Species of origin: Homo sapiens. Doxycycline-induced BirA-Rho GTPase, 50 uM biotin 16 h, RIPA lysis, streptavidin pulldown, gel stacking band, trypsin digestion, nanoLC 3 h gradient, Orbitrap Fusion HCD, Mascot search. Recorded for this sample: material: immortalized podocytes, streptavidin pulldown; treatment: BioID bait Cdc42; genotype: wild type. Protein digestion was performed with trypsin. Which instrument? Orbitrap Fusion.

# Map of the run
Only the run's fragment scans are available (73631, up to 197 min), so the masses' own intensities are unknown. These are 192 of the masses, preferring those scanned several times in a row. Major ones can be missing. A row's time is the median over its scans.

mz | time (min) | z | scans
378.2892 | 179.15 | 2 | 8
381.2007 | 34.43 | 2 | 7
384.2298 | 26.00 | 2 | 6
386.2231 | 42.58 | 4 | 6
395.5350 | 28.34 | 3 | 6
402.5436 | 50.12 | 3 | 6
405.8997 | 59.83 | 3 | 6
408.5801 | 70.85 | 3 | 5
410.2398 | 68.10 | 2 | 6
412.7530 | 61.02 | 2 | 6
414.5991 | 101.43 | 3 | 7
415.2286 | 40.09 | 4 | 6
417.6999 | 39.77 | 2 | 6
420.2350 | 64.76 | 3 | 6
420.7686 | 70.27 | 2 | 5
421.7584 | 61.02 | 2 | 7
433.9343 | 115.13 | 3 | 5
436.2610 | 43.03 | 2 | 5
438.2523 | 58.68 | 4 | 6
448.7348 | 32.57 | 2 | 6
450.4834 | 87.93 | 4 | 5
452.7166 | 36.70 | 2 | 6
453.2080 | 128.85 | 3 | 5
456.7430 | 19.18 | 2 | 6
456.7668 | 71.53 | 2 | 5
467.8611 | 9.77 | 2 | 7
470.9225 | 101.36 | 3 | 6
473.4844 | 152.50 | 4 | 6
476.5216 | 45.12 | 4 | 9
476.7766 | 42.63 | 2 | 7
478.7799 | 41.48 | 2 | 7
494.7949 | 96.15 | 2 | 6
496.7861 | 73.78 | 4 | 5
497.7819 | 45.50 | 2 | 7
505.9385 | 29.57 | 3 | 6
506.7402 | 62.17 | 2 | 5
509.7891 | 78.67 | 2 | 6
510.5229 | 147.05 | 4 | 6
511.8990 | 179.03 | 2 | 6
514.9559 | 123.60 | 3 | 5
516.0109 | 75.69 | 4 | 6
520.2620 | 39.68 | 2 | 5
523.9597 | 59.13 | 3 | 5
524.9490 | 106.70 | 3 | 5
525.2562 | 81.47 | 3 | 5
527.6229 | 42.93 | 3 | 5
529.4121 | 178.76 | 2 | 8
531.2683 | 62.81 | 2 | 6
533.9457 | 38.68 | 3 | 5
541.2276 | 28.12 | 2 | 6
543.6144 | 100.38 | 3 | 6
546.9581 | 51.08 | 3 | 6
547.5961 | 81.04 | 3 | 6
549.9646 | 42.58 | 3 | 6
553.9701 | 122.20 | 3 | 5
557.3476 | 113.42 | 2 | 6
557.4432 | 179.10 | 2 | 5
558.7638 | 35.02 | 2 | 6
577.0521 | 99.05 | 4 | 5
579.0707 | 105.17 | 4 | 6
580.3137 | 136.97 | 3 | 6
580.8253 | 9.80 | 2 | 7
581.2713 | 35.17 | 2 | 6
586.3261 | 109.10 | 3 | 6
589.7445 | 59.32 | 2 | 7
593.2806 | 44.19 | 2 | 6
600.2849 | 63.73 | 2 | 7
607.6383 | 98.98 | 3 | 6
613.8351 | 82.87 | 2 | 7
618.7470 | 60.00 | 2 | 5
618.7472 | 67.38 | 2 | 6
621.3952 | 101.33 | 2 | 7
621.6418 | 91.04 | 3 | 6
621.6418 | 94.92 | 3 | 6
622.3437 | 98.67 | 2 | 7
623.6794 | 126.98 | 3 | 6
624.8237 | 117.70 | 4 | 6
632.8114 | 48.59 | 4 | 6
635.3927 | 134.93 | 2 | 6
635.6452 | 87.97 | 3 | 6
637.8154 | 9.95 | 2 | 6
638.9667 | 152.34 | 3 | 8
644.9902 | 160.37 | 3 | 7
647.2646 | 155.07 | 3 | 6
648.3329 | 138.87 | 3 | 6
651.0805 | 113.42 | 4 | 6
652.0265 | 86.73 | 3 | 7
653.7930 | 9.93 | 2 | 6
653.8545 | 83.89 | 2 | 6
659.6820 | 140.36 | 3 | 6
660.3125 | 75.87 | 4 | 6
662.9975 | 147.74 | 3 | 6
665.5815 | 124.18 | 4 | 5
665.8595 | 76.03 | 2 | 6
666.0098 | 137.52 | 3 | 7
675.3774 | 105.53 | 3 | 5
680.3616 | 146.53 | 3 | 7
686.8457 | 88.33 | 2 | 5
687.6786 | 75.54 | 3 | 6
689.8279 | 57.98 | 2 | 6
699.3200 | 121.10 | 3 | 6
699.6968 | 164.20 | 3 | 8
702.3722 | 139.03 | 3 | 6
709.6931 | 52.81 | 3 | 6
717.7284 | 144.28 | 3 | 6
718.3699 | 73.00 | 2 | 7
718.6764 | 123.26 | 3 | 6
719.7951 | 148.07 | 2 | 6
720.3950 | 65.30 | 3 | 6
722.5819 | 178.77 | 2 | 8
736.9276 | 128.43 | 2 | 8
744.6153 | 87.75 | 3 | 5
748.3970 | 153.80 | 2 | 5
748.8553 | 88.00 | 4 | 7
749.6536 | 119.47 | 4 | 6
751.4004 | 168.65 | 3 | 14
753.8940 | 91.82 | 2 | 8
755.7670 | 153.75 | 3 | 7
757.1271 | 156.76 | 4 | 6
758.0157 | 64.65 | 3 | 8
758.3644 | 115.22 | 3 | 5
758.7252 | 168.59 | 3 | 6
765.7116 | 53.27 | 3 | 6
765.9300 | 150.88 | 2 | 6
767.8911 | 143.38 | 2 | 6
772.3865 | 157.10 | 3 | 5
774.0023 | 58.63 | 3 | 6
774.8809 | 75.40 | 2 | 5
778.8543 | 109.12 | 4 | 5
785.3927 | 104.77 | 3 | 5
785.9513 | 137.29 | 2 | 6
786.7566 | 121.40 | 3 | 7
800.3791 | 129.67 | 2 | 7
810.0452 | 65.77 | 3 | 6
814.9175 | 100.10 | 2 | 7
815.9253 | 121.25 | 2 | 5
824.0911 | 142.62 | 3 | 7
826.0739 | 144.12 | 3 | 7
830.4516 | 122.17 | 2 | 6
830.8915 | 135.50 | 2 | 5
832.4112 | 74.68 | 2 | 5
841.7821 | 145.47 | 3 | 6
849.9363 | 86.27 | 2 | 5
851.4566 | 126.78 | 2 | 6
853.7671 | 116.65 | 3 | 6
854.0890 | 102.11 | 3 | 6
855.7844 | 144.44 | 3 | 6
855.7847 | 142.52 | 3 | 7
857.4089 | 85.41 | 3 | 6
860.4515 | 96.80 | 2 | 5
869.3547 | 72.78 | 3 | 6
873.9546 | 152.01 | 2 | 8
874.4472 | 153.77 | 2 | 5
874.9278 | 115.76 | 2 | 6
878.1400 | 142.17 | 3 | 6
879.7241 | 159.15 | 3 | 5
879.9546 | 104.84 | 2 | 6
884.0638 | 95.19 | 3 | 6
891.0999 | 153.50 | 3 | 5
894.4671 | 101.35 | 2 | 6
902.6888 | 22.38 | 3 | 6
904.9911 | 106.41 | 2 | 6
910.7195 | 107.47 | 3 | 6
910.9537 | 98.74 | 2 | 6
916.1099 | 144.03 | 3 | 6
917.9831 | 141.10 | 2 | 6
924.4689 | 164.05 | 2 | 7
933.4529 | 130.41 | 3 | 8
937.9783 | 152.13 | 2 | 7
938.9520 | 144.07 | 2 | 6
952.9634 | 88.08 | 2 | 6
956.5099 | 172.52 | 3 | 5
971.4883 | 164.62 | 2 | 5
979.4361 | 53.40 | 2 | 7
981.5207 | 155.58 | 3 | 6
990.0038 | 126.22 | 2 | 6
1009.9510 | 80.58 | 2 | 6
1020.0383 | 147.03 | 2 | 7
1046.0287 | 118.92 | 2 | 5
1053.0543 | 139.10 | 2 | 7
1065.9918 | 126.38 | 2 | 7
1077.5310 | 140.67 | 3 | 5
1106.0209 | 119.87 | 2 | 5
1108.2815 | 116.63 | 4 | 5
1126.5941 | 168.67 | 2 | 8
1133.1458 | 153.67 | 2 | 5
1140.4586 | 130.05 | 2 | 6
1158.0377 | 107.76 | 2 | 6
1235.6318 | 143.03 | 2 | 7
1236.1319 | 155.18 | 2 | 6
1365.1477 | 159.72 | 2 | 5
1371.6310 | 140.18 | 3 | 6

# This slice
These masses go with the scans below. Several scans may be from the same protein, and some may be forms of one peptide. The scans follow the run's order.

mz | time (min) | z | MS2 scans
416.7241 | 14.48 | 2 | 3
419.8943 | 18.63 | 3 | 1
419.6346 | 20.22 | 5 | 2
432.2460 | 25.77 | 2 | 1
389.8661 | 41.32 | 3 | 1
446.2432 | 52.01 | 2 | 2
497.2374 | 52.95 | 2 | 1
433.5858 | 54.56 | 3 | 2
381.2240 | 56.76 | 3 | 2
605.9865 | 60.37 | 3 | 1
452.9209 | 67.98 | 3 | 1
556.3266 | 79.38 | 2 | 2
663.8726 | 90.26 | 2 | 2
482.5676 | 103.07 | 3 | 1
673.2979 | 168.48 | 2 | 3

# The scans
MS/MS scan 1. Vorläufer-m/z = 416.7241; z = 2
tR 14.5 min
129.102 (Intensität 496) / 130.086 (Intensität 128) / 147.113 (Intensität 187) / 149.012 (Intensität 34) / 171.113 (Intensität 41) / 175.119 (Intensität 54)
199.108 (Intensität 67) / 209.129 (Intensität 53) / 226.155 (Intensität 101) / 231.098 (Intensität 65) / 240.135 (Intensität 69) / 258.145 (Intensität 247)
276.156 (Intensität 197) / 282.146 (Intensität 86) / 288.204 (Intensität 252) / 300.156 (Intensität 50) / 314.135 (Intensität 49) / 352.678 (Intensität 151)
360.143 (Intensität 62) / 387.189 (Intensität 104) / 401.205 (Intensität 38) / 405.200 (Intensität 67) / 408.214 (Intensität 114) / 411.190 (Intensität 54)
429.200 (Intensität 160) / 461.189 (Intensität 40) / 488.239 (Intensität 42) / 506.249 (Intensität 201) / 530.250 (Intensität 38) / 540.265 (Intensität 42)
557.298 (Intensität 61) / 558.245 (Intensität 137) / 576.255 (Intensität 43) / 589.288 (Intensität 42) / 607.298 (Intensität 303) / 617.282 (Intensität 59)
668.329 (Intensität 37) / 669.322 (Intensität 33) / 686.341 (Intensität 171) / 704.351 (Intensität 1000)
Top hit: KPTTEEK, very strong, 99%
Source protein: Large ribosomal subunit protein uL4 (RPL4, P36578)
Peak identities: 147.113 y1, 276.156 y2, 405.200 y3, 506.249 y4, 607.298 y5, 704.351 y6, 352.678 y6^2, 226.155 b2, 557.298 b5, 686.341 b6, 129.102 y1-H2O, 130.086 y1-NH3, 258.145 y2-H2O, 387.189 y3-H2O, 488.239 y4-H2O, 589.288 y5-H2O, 209.129 b2-NH3, 540.265 b5-NH3, 668.329 b6-H2O, 669.322 b6-NH3, 408.214 p-NH3^2, 171.113 internal PT-CO, 199.108 internal PT, 231.098 internal TE, 282.146 internal PTT-H2O, 300.156 internal PTT, 360.143 internal TEE, 429.200 internal PTTE, 461.189 internal TTEE, 558.245 internal PTTEE

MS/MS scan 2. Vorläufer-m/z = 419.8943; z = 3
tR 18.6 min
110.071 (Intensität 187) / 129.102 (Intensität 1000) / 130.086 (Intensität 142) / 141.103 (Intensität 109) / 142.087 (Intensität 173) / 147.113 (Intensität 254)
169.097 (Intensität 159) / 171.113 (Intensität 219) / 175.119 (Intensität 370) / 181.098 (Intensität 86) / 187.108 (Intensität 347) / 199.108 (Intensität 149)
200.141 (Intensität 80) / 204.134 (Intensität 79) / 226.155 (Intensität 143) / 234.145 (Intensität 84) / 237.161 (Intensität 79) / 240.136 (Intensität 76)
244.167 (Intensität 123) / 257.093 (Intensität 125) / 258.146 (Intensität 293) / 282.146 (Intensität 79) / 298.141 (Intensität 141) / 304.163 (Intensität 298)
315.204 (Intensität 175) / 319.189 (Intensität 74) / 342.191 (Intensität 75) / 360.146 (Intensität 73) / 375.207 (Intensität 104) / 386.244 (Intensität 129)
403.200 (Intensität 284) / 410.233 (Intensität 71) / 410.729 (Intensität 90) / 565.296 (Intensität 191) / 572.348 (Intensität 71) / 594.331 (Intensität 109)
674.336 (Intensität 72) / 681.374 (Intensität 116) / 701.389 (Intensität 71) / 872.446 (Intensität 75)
Compared with scan 1, the neutral mass is about 425.23 Da heavier. The peaks in common include scan 1's b2. Shifted by that mass, divided by the ion's charge: scan 1's y1 to 572.348 (y5 here), y2 to 701.389 (y6 here), y6^2 to 565.296 (y10^2 here).
Top hit: KPTTEEK(+58.01)KPAA, moderate, 75%
Source protein: Large ribosomal subunit protein uL4 (RPL4, P36578), if the peptide is right
Peak identities: 258.146 y3, 386.244 y4, 572.348 y5, 701.389 y6, 565.296 y10^2, 226.155 b2, 872.446 b7, 240.136 y3-H2O, 342.191 y6-H2O^2

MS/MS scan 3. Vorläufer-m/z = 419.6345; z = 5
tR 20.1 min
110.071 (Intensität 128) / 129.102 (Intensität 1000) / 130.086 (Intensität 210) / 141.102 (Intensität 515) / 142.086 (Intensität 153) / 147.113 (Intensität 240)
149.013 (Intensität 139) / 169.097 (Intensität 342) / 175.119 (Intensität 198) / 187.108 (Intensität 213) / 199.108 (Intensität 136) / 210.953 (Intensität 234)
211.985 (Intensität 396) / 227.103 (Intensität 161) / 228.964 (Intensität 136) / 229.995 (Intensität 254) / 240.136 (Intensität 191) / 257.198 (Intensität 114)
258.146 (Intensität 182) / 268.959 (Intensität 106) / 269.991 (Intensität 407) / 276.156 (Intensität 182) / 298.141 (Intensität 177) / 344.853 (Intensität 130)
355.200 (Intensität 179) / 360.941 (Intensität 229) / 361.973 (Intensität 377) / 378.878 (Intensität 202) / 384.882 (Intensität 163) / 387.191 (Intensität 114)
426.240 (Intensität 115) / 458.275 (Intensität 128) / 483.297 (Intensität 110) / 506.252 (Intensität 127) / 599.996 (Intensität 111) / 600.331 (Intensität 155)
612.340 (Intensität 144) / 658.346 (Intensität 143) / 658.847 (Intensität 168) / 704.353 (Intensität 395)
Top hit: KPAPEKKPAEK(+58.01)KPTTEEK, very weak, 15% / KPAPEKKPAEKK(+58.01)PTTEEK, very weak, 15% / K(+58.01)PAPEKKPAEKKPTTEEK, very weak, 10%
The doubt is over which residue is modified.
Source protein: Large ribosomal subunit protein uL4 (RPL4, P36578), if the peptide is right
Peak identities under the best match: 147.113 y1, 276.156 y2, 506.252 y4, 704.353 y6, 658.346 y11^2, 599.996 y15^3, 129.102 y1-H2O, 130.086 y1-NH3, 258.146 y2-H2O, 387.191 y3-H2O, 600.331 y15^3+i, 658.847 y11^2+i

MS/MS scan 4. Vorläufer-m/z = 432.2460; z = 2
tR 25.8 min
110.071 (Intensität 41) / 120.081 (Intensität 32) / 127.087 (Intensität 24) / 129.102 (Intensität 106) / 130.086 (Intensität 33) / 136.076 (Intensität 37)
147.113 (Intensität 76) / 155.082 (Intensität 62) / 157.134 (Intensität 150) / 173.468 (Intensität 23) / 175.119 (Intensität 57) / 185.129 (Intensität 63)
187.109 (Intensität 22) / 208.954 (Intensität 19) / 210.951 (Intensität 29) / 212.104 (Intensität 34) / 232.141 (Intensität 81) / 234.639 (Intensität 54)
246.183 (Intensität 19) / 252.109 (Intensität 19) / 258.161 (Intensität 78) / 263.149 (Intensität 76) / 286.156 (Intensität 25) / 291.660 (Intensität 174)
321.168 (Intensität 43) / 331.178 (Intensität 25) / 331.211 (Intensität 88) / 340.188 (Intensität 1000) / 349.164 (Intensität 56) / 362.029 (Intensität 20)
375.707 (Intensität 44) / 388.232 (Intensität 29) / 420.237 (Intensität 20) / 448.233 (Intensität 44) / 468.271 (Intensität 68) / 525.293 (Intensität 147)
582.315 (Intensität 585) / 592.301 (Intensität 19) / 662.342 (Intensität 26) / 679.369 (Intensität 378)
Top hit: LAPGGHVGR, very strong, 99%
Source protein: Large ribosomal subunit protein uL4 (RPL4, P36578)
Peak identities: 175.119 y1, 232.141 y2, 331.211 y3, 468.271 y4, 234.639 y4^2, 525.293 y5, 263.149 y5^2, 582.315 y6, 291.660 y6^2, 679.369 y7, 340.188 y7^2, 375.707 y8^2, 185.129 b2, 662.342 y7-NH3, 157.134 a2, 127.087 internal PG-CO, 155.082 internal PG, 212.104 internal PGG, 252.109 internal GGH, 349.164 internal PGGH, 448.233 internal PGGHV, 110.071 imm. H

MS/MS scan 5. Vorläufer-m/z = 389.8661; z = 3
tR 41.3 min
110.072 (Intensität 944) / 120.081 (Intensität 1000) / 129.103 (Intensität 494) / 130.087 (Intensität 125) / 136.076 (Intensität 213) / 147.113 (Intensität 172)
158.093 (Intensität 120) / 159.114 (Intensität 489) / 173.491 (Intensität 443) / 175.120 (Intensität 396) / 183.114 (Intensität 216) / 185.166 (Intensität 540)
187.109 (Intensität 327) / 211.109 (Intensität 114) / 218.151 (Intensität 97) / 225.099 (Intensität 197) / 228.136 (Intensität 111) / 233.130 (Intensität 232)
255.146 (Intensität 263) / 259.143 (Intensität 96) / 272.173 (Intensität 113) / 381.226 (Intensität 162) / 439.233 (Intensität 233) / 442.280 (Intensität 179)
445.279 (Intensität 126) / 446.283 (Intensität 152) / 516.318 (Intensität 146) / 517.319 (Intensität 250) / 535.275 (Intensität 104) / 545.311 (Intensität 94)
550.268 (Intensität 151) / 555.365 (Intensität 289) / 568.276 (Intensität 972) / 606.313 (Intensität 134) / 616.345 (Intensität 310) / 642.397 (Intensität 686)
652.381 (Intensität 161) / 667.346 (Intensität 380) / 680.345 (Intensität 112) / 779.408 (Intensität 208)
Top hit: LNPYAK(+58.01)TM(+15.99)R, very weak, 35%
Source protein: Large ribosomal subunit protein uL4 (RPL4, P36578), if the peptide is right
Peak identities: 175.120 y1, 680.345 y5, 228.136 b2, 158.093 y1-NH3, 616.345 y5-CH4SO, 779.408 y6-CH4SO, 211.109 b2-NH3, 136.076 imm. Y

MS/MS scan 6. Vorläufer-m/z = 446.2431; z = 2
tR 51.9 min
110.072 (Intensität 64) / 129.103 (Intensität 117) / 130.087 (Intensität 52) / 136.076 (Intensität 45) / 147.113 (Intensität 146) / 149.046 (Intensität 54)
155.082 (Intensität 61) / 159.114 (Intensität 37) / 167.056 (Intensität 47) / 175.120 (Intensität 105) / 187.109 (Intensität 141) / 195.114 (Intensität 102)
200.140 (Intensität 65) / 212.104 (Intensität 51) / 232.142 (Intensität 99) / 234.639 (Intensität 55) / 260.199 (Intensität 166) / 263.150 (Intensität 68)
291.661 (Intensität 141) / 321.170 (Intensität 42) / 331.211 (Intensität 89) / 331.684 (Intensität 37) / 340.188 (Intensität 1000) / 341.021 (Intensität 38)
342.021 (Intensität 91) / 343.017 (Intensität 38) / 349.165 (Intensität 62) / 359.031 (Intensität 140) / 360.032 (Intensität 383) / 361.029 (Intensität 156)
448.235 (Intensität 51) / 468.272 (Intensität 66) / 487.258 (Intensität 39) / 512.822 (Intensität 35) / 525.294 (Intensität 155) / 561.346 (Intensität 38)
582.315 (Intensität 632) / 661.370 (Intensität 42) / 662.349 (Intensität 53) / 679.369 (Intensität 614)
Compared with scan 4, the neutral mass is about 27.99 Da heavier. The peaks in common include scan 4's y4, y4^2, y5, y5^2, y6, y6^2, y7 and y7^2.
Top hit: (+27.99)-LAPGGHVGR, strong, 85%
Source protein: Large ribosomal subunit protein uL4 (RPL4, P36578)
Peak identities: 175.120 y1, 232.142 y2, 331.211 y3, 468.272 y4, 234.639 y4^2, 525.294 y5, 263.150 y5^2, 582.315 y6, 291.661 y6^2, 679.369 y7, 340.188 y7^2, 195.114 b2-H2O, 155.082 internal PG, 212.104 internal PGG, 349.165 internal PGGH, 448.235 internal PGGHV, 110.072 imm. H

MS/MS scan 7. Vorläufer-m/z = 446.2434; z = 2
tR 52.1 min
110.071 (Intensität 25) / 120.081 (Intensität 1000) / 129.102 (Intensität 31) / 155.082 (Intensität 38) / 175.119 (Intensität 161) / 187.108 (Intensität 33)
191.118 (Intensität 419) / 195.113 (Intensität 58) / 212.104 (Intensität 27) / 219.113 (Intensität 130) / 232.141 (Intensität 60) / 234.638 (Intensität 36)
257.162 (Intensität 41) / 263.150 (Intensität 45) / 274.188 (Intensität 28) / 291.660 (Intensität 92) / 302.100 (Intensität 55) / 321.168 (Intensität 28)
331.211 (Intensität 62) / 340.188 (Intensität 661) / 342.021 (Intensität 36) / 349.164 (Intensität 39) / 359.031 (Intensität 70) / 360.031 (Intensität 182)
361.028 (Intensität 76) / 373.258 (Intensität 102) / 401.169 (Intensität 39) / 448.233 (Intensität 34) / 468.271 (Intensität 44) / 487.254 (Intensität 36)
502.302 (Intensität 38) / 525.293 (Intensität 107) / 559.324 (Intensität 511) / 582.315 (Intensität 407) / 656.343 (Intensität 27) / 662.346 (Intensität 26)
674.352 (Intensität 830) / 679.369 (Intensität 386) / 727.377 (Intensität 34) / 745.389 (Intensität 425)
Same precursor as scan 6 and at about the same time. Recurring here: that scan's y4, y4^2, y5, y5^2, y6, y6^2, y7 and y7^2.
Top hit: (+27.99)-LAPGGHVGR, strong, 85%
Source protein: Large ribosomal subunit protein uL4 (RPL4, P36578)
Peak identities: 175.119 y1, 232.141 y2, 331.211 y3, 468.271 y4, 234.638 y4^2, 525.293 y5, 263.150 y5^2, 582.315 y6, 291.660 y6^2, 679.369 y7, 340.188 y7^2, 662.346 y7-NH3, 195.113 b2-H2O, 212.104 internal PGG, 349.164 internal PGGH, 448.233 internal PGGHV, 110.071 imm. H

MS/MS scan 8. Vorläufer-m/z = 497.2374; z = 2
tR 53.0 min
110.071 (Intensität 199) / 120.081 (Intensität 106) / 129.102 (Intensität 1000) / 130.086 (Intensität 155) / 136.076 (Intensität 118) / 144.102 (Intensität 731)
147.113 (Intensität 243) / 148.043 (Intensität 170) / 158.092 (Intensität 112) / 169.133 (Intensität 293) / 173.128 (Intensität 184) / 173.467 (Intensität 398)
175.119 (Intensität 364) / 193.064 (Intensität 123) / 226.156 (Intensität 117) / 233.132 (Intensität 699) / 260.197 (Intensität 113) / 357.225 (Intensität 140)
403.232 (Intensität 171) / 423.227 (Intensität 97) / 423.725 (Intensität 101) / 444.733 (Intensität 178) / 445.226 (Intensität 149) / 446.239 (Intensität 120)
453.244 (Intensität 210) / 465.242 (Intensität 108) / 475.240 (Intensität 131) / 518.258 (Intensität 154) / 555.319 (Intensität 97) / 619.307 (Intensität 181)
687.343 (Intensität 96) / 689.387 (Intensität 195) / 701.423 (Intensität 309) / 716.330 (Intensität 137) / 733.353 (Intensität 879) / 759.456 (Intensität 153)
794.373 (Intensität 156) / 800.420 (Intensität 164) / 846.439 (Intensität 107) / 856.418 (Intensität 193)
Top hit: M(+15.99)INTDLS(+27.99)R, strong, 90%
Source protein: Large ribosomal subunit protein uL4 (RPL4, P36578)
Peak identities: 175.119 y1, 403.232 y3, 518.258 y4, 619.307 y5, 733.353 y6, 846.439 y7, 423.725 y7^2, 158.092 y1-NH3, 716.330 y6-NH3, 233.132 a2, 465.242 p-CH4SO^2

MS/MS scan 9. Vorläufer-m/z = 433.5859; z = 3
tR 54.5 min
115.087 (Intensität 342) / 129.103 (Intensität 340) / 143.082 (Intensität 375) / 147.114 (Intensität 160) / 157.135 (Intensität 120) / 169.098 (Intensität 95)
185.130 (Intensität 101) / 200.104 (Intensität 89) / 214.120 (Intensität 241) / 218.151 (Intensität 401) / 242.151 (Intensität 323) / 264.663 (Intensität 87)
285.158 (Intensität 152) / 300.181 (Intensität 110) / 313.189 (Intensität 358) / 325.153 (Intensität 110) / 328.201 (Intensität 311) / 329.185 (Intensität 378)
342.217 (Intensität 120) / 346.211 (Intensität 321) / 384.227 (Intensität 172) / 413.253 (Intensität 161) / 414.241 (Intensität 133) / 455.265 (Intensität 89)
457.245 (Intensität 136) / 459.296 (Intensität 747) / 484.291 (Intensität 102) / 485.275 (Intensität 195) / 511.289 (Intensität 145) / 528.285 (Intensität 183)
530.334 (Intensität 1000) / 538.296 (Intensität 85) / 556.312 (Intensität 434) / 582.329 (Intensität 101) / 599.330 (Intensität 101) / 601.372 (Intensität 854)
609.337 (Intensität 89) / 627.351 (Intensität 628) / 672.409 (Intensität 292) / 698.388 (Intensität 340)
Top hit: VDKAAAAAAALQAK, very strong, 99%
Source protein: Large ribosomal subunit protein uL4 (RPL4, P36578)
Peak identities: 147.114 y1, 218.151 y2, 346.211 y3, 459.296 y4, 530.334 y5, 601.372 y6, 672.409 y7, 414.241 b4, 485.275 b5, 556.312 b6, 627.351 b7, 698.388 b8, 129.103 y1-H2O, 328.201 y3-H2O, 329.185 y3-NH3, 609.337 b7-H2O, 115.087 internal AA-CO, 143.082 internal AA, 157.135 internal AL-CO, 185.130 internal AL, 200.104 internal QA, 214.120 internal AAA, 242.151 internal LQ, 285.158 internal AAAA, 313.189 internal ALQ, 342.217 internal KAAA, 384.227 internal AALQ

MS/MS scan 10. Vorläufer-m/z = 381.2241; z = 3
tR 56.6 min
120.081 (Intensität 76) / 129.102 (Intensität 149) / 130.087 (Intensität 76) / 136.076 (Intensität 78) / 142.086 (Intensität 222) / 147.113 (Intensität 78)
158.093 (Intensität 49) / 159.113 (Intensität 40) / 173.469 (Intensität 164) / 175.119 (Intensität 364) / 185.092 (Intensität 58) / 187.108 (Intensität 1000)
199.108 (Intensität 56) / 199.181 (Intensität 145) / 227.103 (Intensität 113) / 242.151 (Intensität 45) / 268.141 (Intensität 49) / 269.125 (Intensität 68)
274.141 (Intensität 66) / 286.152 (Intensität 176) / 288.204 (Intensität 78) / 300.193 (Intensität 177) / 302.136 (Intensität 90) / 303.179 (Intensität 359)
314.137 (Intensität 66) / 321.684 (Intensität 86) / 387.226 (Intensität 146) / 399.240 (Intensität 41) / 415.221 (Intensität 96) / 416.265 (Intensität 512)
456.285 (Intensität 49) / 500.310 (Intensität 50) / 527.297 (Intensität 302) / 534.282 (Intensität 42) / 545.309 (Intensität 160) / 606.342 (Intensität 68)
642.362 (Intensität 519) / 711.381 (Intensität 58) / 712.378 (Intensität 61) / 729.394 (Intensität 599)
Top hit: ILK(+58.01)SPEIQR, moderate, 70%
Source protein: Large ribosomal subunit protein uL4 (RPL4, P36578), if the peptide is right
Peak identities: 175.119 y1, 303.179 y2, 416.265 y3, 545.309 y4, 642.362 y5, 321.684 y5^2, 729.394 y6, 500.310 b4, 158.093 y1-NH3, 286.152 y2-NH3, 399.240 y3-NH3, 527.297 y4-H2O, 711.381 y6-H2O, 199.181 a2, 185.092 internal SP, 199.108 internal PE-CO, 227.103 internal PE, 242.151 internal IQ, 274.141 internal K(+58.01)S, 300.193 internal LK(+58.01), 314.137 internal SPE, 387.226 internal LK(+58.01)S

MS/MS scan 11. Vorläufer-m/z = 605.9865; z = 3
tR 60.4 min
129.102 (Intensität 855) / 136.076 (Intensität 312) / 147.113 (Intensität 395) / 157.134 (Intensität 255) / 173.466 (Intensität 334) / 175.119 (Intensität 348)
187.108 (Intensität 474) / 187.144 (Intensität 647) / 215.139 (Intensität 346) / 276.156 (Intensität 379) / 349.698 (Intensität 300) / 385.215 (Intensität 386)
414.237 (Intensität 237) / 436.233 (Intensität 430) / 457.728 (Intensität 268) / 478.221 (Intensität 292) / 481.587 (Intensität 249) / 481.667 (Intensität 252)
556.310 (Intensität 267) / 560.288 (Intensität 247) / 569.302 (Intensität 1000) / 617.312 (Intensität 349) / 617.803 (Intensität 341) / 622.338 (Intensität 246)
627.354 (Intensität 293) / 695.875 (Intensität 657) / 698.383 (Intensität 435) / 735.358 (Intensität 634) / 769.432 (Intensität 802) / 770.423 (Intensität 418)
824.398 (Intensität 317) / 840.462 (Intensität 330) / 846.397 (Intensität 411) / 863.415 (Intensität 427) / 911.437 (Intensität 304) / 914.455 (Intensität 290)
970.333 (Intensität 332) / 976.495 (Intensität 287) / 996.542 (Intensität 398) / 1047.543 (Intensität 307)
Against scan 9, the neutral mass is about 517.20 Da heavier. Recurring here: scan 9's b4, b6, b7, b8 and y1. Moved by the same mass: that scan's y2 to 735.358 (y6 here), y3 to 863.415 (y7 here), y4 to 976.495 (y8 here), y5 to 1047.543 (y9 here).
Top hit: VDKAAAAAAALQAK(+58.01)SDEK, moderate, 75%
Source protein: Large ribosomal subunit protein uL4 (RPL4, P36578), if the peptide is right
Peak identities: 147.113 y1, 276.156 y2, 478.221 y4, 735.358 y6, 863.415 y7, 976.495 y8, 1047.543 y9, 414.237 b4, 556.310 b6, 627.354 b7, 698.383 b8, 349.698 b8^2, 769.432 b9, 385.215 b9^2, 840.462 b10, 129.102 y1-H2O, 846.397 y7-NH3, 187.108 a2

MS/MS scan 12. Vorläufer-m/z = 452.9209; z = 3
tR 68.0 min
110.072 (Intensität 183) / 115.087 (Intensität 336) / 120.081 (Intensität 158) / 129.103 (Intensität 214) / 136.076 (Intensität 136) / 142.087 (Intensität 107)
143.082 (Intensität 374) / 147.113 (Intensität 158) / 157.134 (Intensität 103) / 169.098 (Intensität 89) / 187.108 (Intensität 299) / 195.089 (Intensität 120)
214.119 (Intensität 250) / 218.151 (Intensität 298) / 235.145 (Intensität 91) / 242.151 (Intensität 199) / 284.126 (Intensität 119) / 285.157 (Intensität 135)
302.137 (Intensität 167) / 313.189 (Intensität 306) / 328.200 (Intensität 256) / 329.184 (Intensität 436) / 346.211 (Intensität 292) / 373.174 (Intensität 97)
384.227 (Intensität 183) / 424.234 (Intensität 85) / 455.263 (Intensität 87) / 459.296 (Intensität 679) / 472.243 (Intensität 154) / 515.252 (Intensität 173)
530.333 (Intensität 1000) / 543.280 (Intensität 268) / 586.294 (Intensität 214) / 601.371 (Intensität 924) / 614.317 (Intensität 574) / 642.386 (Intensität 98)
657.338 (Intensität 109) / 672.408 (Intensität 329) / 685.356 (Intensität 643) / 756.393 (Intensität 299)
Compared with scan 9, the neutral mass is about 58.01 Da heavier. Shared peaks include that scan's y1, y2, y3, y4, y5, y6 and y7. Moved by the same mass: scan 9's b4 to 472.243, b5 to 543.280, b6 to 614.317, b7 to 685.356, b8 to 756.393.
Top hit: VDK(+58.01)AAAAAAALQAK, moderate, 70%
Source protein: Large ribosomal subunit protein uL4 (RPL4, P36578), if the peptide is right
Peak identities: 147.113 y1, 218.151 y2, 346.211 y3, 459.296 y4, 530.333 y5, 601.371 y6, 672.408 y7, 472.243 b4, 543.280 b5, 614.317 b6, 685.356 b7, 756.393 b8, 129.103 y1-H2O, 328.200 y3-H2O, 329.184 y3-NH3, 187.108 a2, 115.087 internal AA-CO, 143.082 internal AA, 214.119 internal AAA, 242.151 internal LQ, 285.157 internal AAAA, 302.137 internal DK(+58.01), 313.189 internal ALQ, 373.174 internal DK(+58.01)A, 384.227 internal AALQ

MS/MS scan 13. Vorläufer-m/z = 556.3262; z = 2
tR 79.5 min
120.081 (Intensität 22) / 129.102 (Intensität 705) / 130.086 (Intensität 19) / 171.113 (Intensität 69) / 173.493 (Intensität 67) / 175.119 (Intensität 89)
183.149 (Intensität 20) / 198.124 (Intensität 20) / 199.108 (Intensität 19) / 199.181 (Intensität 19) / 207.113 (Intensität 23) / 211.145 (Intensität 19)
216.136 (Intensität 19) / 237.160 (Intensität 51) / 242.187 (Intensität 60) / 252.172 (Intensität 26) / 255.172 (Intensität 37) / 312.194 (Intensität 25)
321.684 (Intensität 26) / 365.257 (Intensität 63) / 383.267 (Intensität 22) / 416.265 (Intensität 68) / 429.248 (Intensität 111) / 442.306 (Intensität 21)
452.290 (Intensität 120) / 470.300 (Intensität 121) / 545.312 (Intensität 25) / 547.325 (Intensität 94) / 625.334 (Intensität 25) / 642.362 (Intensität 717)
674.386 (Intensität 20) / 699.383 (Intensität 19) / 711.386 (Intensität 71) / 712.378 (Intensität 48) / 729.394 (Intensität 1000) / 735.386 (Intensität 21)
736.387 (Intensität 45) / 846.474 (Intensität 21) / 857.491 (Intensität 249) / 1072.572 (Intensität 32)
Top hit: (+27.99)-ILKSPEIQR, strong, 90%
Source protein: Large ribosomal subunit protein uL4 (RPL4, P36578)
Peak identities: 175.119 y1, 416.265 y3, 545.312 y4, 642.362 y5, 321.684 y5^2, 729.394 y6, 857.491 y7, 429.248 y7^2, 255.172 b2, 383.267 b3, 470.300 b4, 625.334 y5-NH3, 711.386 y6-H2O, 237.160 b2-H2O, 365.257 b3-H2O, 452.290 b4-H2O, 442.306 a4, 547.325 p-H2O^2, 198.124 internal KS-H2O, 216.136 internal KS, 242.187 internal LK

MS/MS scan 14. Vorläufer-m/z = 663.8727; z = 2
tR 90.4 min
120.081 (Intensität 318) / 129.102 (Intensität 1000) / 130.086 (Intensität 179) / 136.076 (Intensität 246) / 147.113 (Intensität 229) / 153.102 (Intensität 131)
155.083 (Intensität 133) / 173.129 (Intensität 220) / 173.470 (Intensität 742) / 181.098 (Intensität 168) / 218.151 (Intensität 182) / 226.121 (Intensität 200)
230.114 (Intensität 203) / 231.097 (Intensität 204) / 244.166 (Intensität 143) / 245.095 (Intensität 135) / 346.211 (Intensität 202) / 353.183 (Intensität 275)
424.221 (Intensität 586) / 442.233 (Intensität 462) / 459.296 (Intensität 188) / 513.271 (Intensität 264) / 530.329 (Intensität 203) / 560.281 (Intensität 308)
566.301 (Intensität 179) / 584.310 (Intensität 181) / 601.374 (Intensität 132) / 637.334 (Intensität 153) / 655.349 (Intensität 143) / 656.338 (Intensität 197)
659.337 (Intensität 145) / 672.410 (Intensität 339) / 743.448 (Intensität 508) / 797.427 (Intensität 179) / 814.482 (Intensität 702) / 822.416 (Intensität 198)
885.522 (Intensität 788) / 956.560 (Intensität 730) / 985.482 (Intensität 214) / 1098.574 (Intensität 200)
Relative to scan 9, this peptide measures about 27.99 Da heavier. The peaks in common include that scan's y1, y2, y3, y4, y5, y6 and y7. Shifted by that mass: scan 9's b4 to 442.233, b5 to 513.271, b6 to 584.310, b7 to 655.349.
Top hit: (+27.99)-VDKAAAAAAALQAK, strong, 85%
Source protein: Large ribosomal subunit protein uL4 (RPL4, P36578)
Peak identities: 147.113 y1, 218.151 y2, 346.211 y3, 459.296 y4, 530.329 y5, 601.374 y6, 672.410 y7, 743.448 y8, 814.482 y9, 885.522 y10, 956.560 y11, 442.233 b4, 513.271 b5, 584.310 b6, 655.349 b7, 797.427 b9, 129.102 y1-H2O, 130.086 y1-NH3, 353.183 b3-H2O, 424.221 b4-H2O, 566.301 b6-H2O, 637.334 b7-H2O

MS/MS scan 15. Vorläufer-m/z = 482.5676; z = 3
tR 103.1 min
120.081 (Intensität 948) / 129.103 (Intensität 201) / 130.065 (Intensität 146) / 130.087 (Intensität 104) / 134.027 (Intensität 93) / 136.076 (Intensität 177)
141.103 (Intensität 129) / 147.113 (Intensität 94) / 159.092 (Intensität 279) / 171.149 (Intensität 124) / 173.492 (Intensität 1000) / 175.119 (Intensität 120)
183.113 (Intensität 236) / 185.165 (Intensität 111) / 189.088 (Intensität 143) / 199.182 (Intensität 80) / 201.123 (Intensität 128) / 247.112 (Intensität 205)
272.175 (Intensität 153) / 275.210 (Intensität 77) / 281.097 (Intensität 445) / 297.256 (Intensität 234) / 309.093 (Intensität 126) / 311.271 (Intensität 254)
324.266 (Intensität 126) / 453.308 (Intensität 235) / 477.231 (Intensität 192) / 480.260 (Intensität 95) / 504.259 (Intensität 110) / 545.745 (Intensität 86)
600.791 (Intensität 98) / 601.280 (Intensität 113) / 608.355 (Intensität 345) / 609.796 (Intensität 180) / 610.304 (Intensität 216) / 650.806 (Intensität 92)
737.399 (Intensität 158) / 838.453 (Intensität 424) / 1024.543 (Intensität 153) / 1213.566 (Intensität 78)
Top hit: FC(+58.01)IWTESAFRK, very strong, 99%
Source protein: Large ribosomal subunit protein uL4 (RPL4, P36578)
Peak identities: 147.113 y1, 608.355 y5, 737.399 y6, 838.453 y7, 309.093 b2, 129.103 y1-H2O, 130.087 y1-NH3, 504.259 y8-NH3^2, 281.097 a2, 120.081 imm. F, 159.092 imm. W

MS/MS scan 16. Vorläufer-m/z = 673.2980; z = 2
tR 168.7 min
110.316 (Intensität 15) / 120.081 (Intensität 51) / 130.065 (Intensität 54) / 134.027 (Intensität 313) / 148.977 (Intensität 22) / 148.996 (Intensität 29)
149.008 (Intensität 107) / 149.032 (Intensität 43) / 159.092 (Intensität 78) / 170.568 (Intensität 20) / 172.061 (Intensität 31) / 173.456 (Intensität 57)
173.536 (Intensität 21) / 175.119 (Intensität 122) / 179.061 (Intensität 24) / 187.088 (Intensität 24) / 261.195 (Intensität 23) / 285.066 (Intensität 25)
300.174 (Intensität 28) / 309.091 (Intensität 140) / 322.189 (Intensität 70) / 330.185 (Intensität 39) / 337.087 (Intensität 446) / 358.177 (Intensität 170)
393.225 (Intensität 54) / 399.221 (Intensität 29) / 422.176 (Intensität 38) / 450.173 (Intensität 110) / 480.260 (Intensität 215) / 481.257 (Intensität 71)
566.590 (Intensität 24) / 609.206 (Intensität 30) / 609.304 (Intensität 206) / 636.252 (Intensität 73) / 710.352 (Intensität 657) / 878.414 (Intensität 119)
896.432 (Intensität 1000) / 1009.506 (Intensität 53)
Top hit: (+27.99)-FC(+58.01)IWTESAFR, strong, 90%
Source protein: Large ribosomal subunit protein uL4 (RPL4, P36578)
Peak identities: 175.119 y1, 322.189 y2, 393.225 y3, 480.260 y4, 609.304 y5, 710.352 y6, 896.432 y7, 1009.506 y8, 337.087 b2, 450.173 b3, 636.252 b4, 878.414 y7-H2O, 309.091 a2, 422.176 a3, 300.174 internal IW, 120.081 imm. F, 159.092 imm. W

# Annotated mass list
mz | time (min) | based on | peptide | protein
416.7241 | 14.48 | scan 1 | KPTTEEK | RPL4
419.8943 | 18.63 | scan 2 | KPTTEEK(+58.01)KPAA (uncertain) | RPL4, if the peptide is right
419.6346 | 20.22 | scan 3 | KPAPEKKPAEK(+58.01)KPTTEEK (only a guess) | RPL4, if the peptide is right
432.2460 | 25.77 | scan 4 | LAPGGHVGR | RPL4
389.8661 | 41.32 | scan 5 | LNPYAK(+58.01)TM(+15.99)R (only a guess) | RPL4, if the peptide is right
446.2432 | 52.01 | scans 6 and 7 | (+27.99)-LAPGGHVGR | RPL4
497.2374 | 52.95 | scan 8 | M(+15.99)INTDLS(+27.99)R | RPL4
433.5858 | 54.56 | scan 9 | VDKAAAAAAALQAK | RPL4
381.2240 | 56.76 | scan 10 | ILK(+58.01)SPEIQR (uncertain) | RPL4, if the peptide is right
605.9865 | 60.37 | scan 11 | VDKAAAAAAALQAK(+58.01)SDEK (uncertain) | RPL4, if the peptide is right
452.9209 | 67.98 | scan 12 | VDK(+58.01)AAAAAAALQAK (uncertain) | RPL4, if the peptide is right
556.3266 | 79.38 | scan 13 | (+27.99)-ILKSPEIQR | RPL4
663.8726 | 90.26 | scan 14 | (+27.99)-VDKAAAAAAALQAK | RPL4
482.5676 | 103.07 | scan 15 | FC(+58.01)IWTESAFRK | RPL4
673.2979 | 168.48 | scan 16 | (+27.99)-FC(+58.01)IWTESAFR | RPL4

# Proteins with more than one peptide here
- Scans 1, 4, 6, 7, 8, 9, 13, 14, 15 and 16: 7 peptides of Large ribosomal subunit protein uL4 (RPL4, P36578). These scans cover residues 240-259, 284-300, 351-364 and 417-423 of its 427 residues. Scans 2, 3, 5, 10, 11 and 12 may belong here too.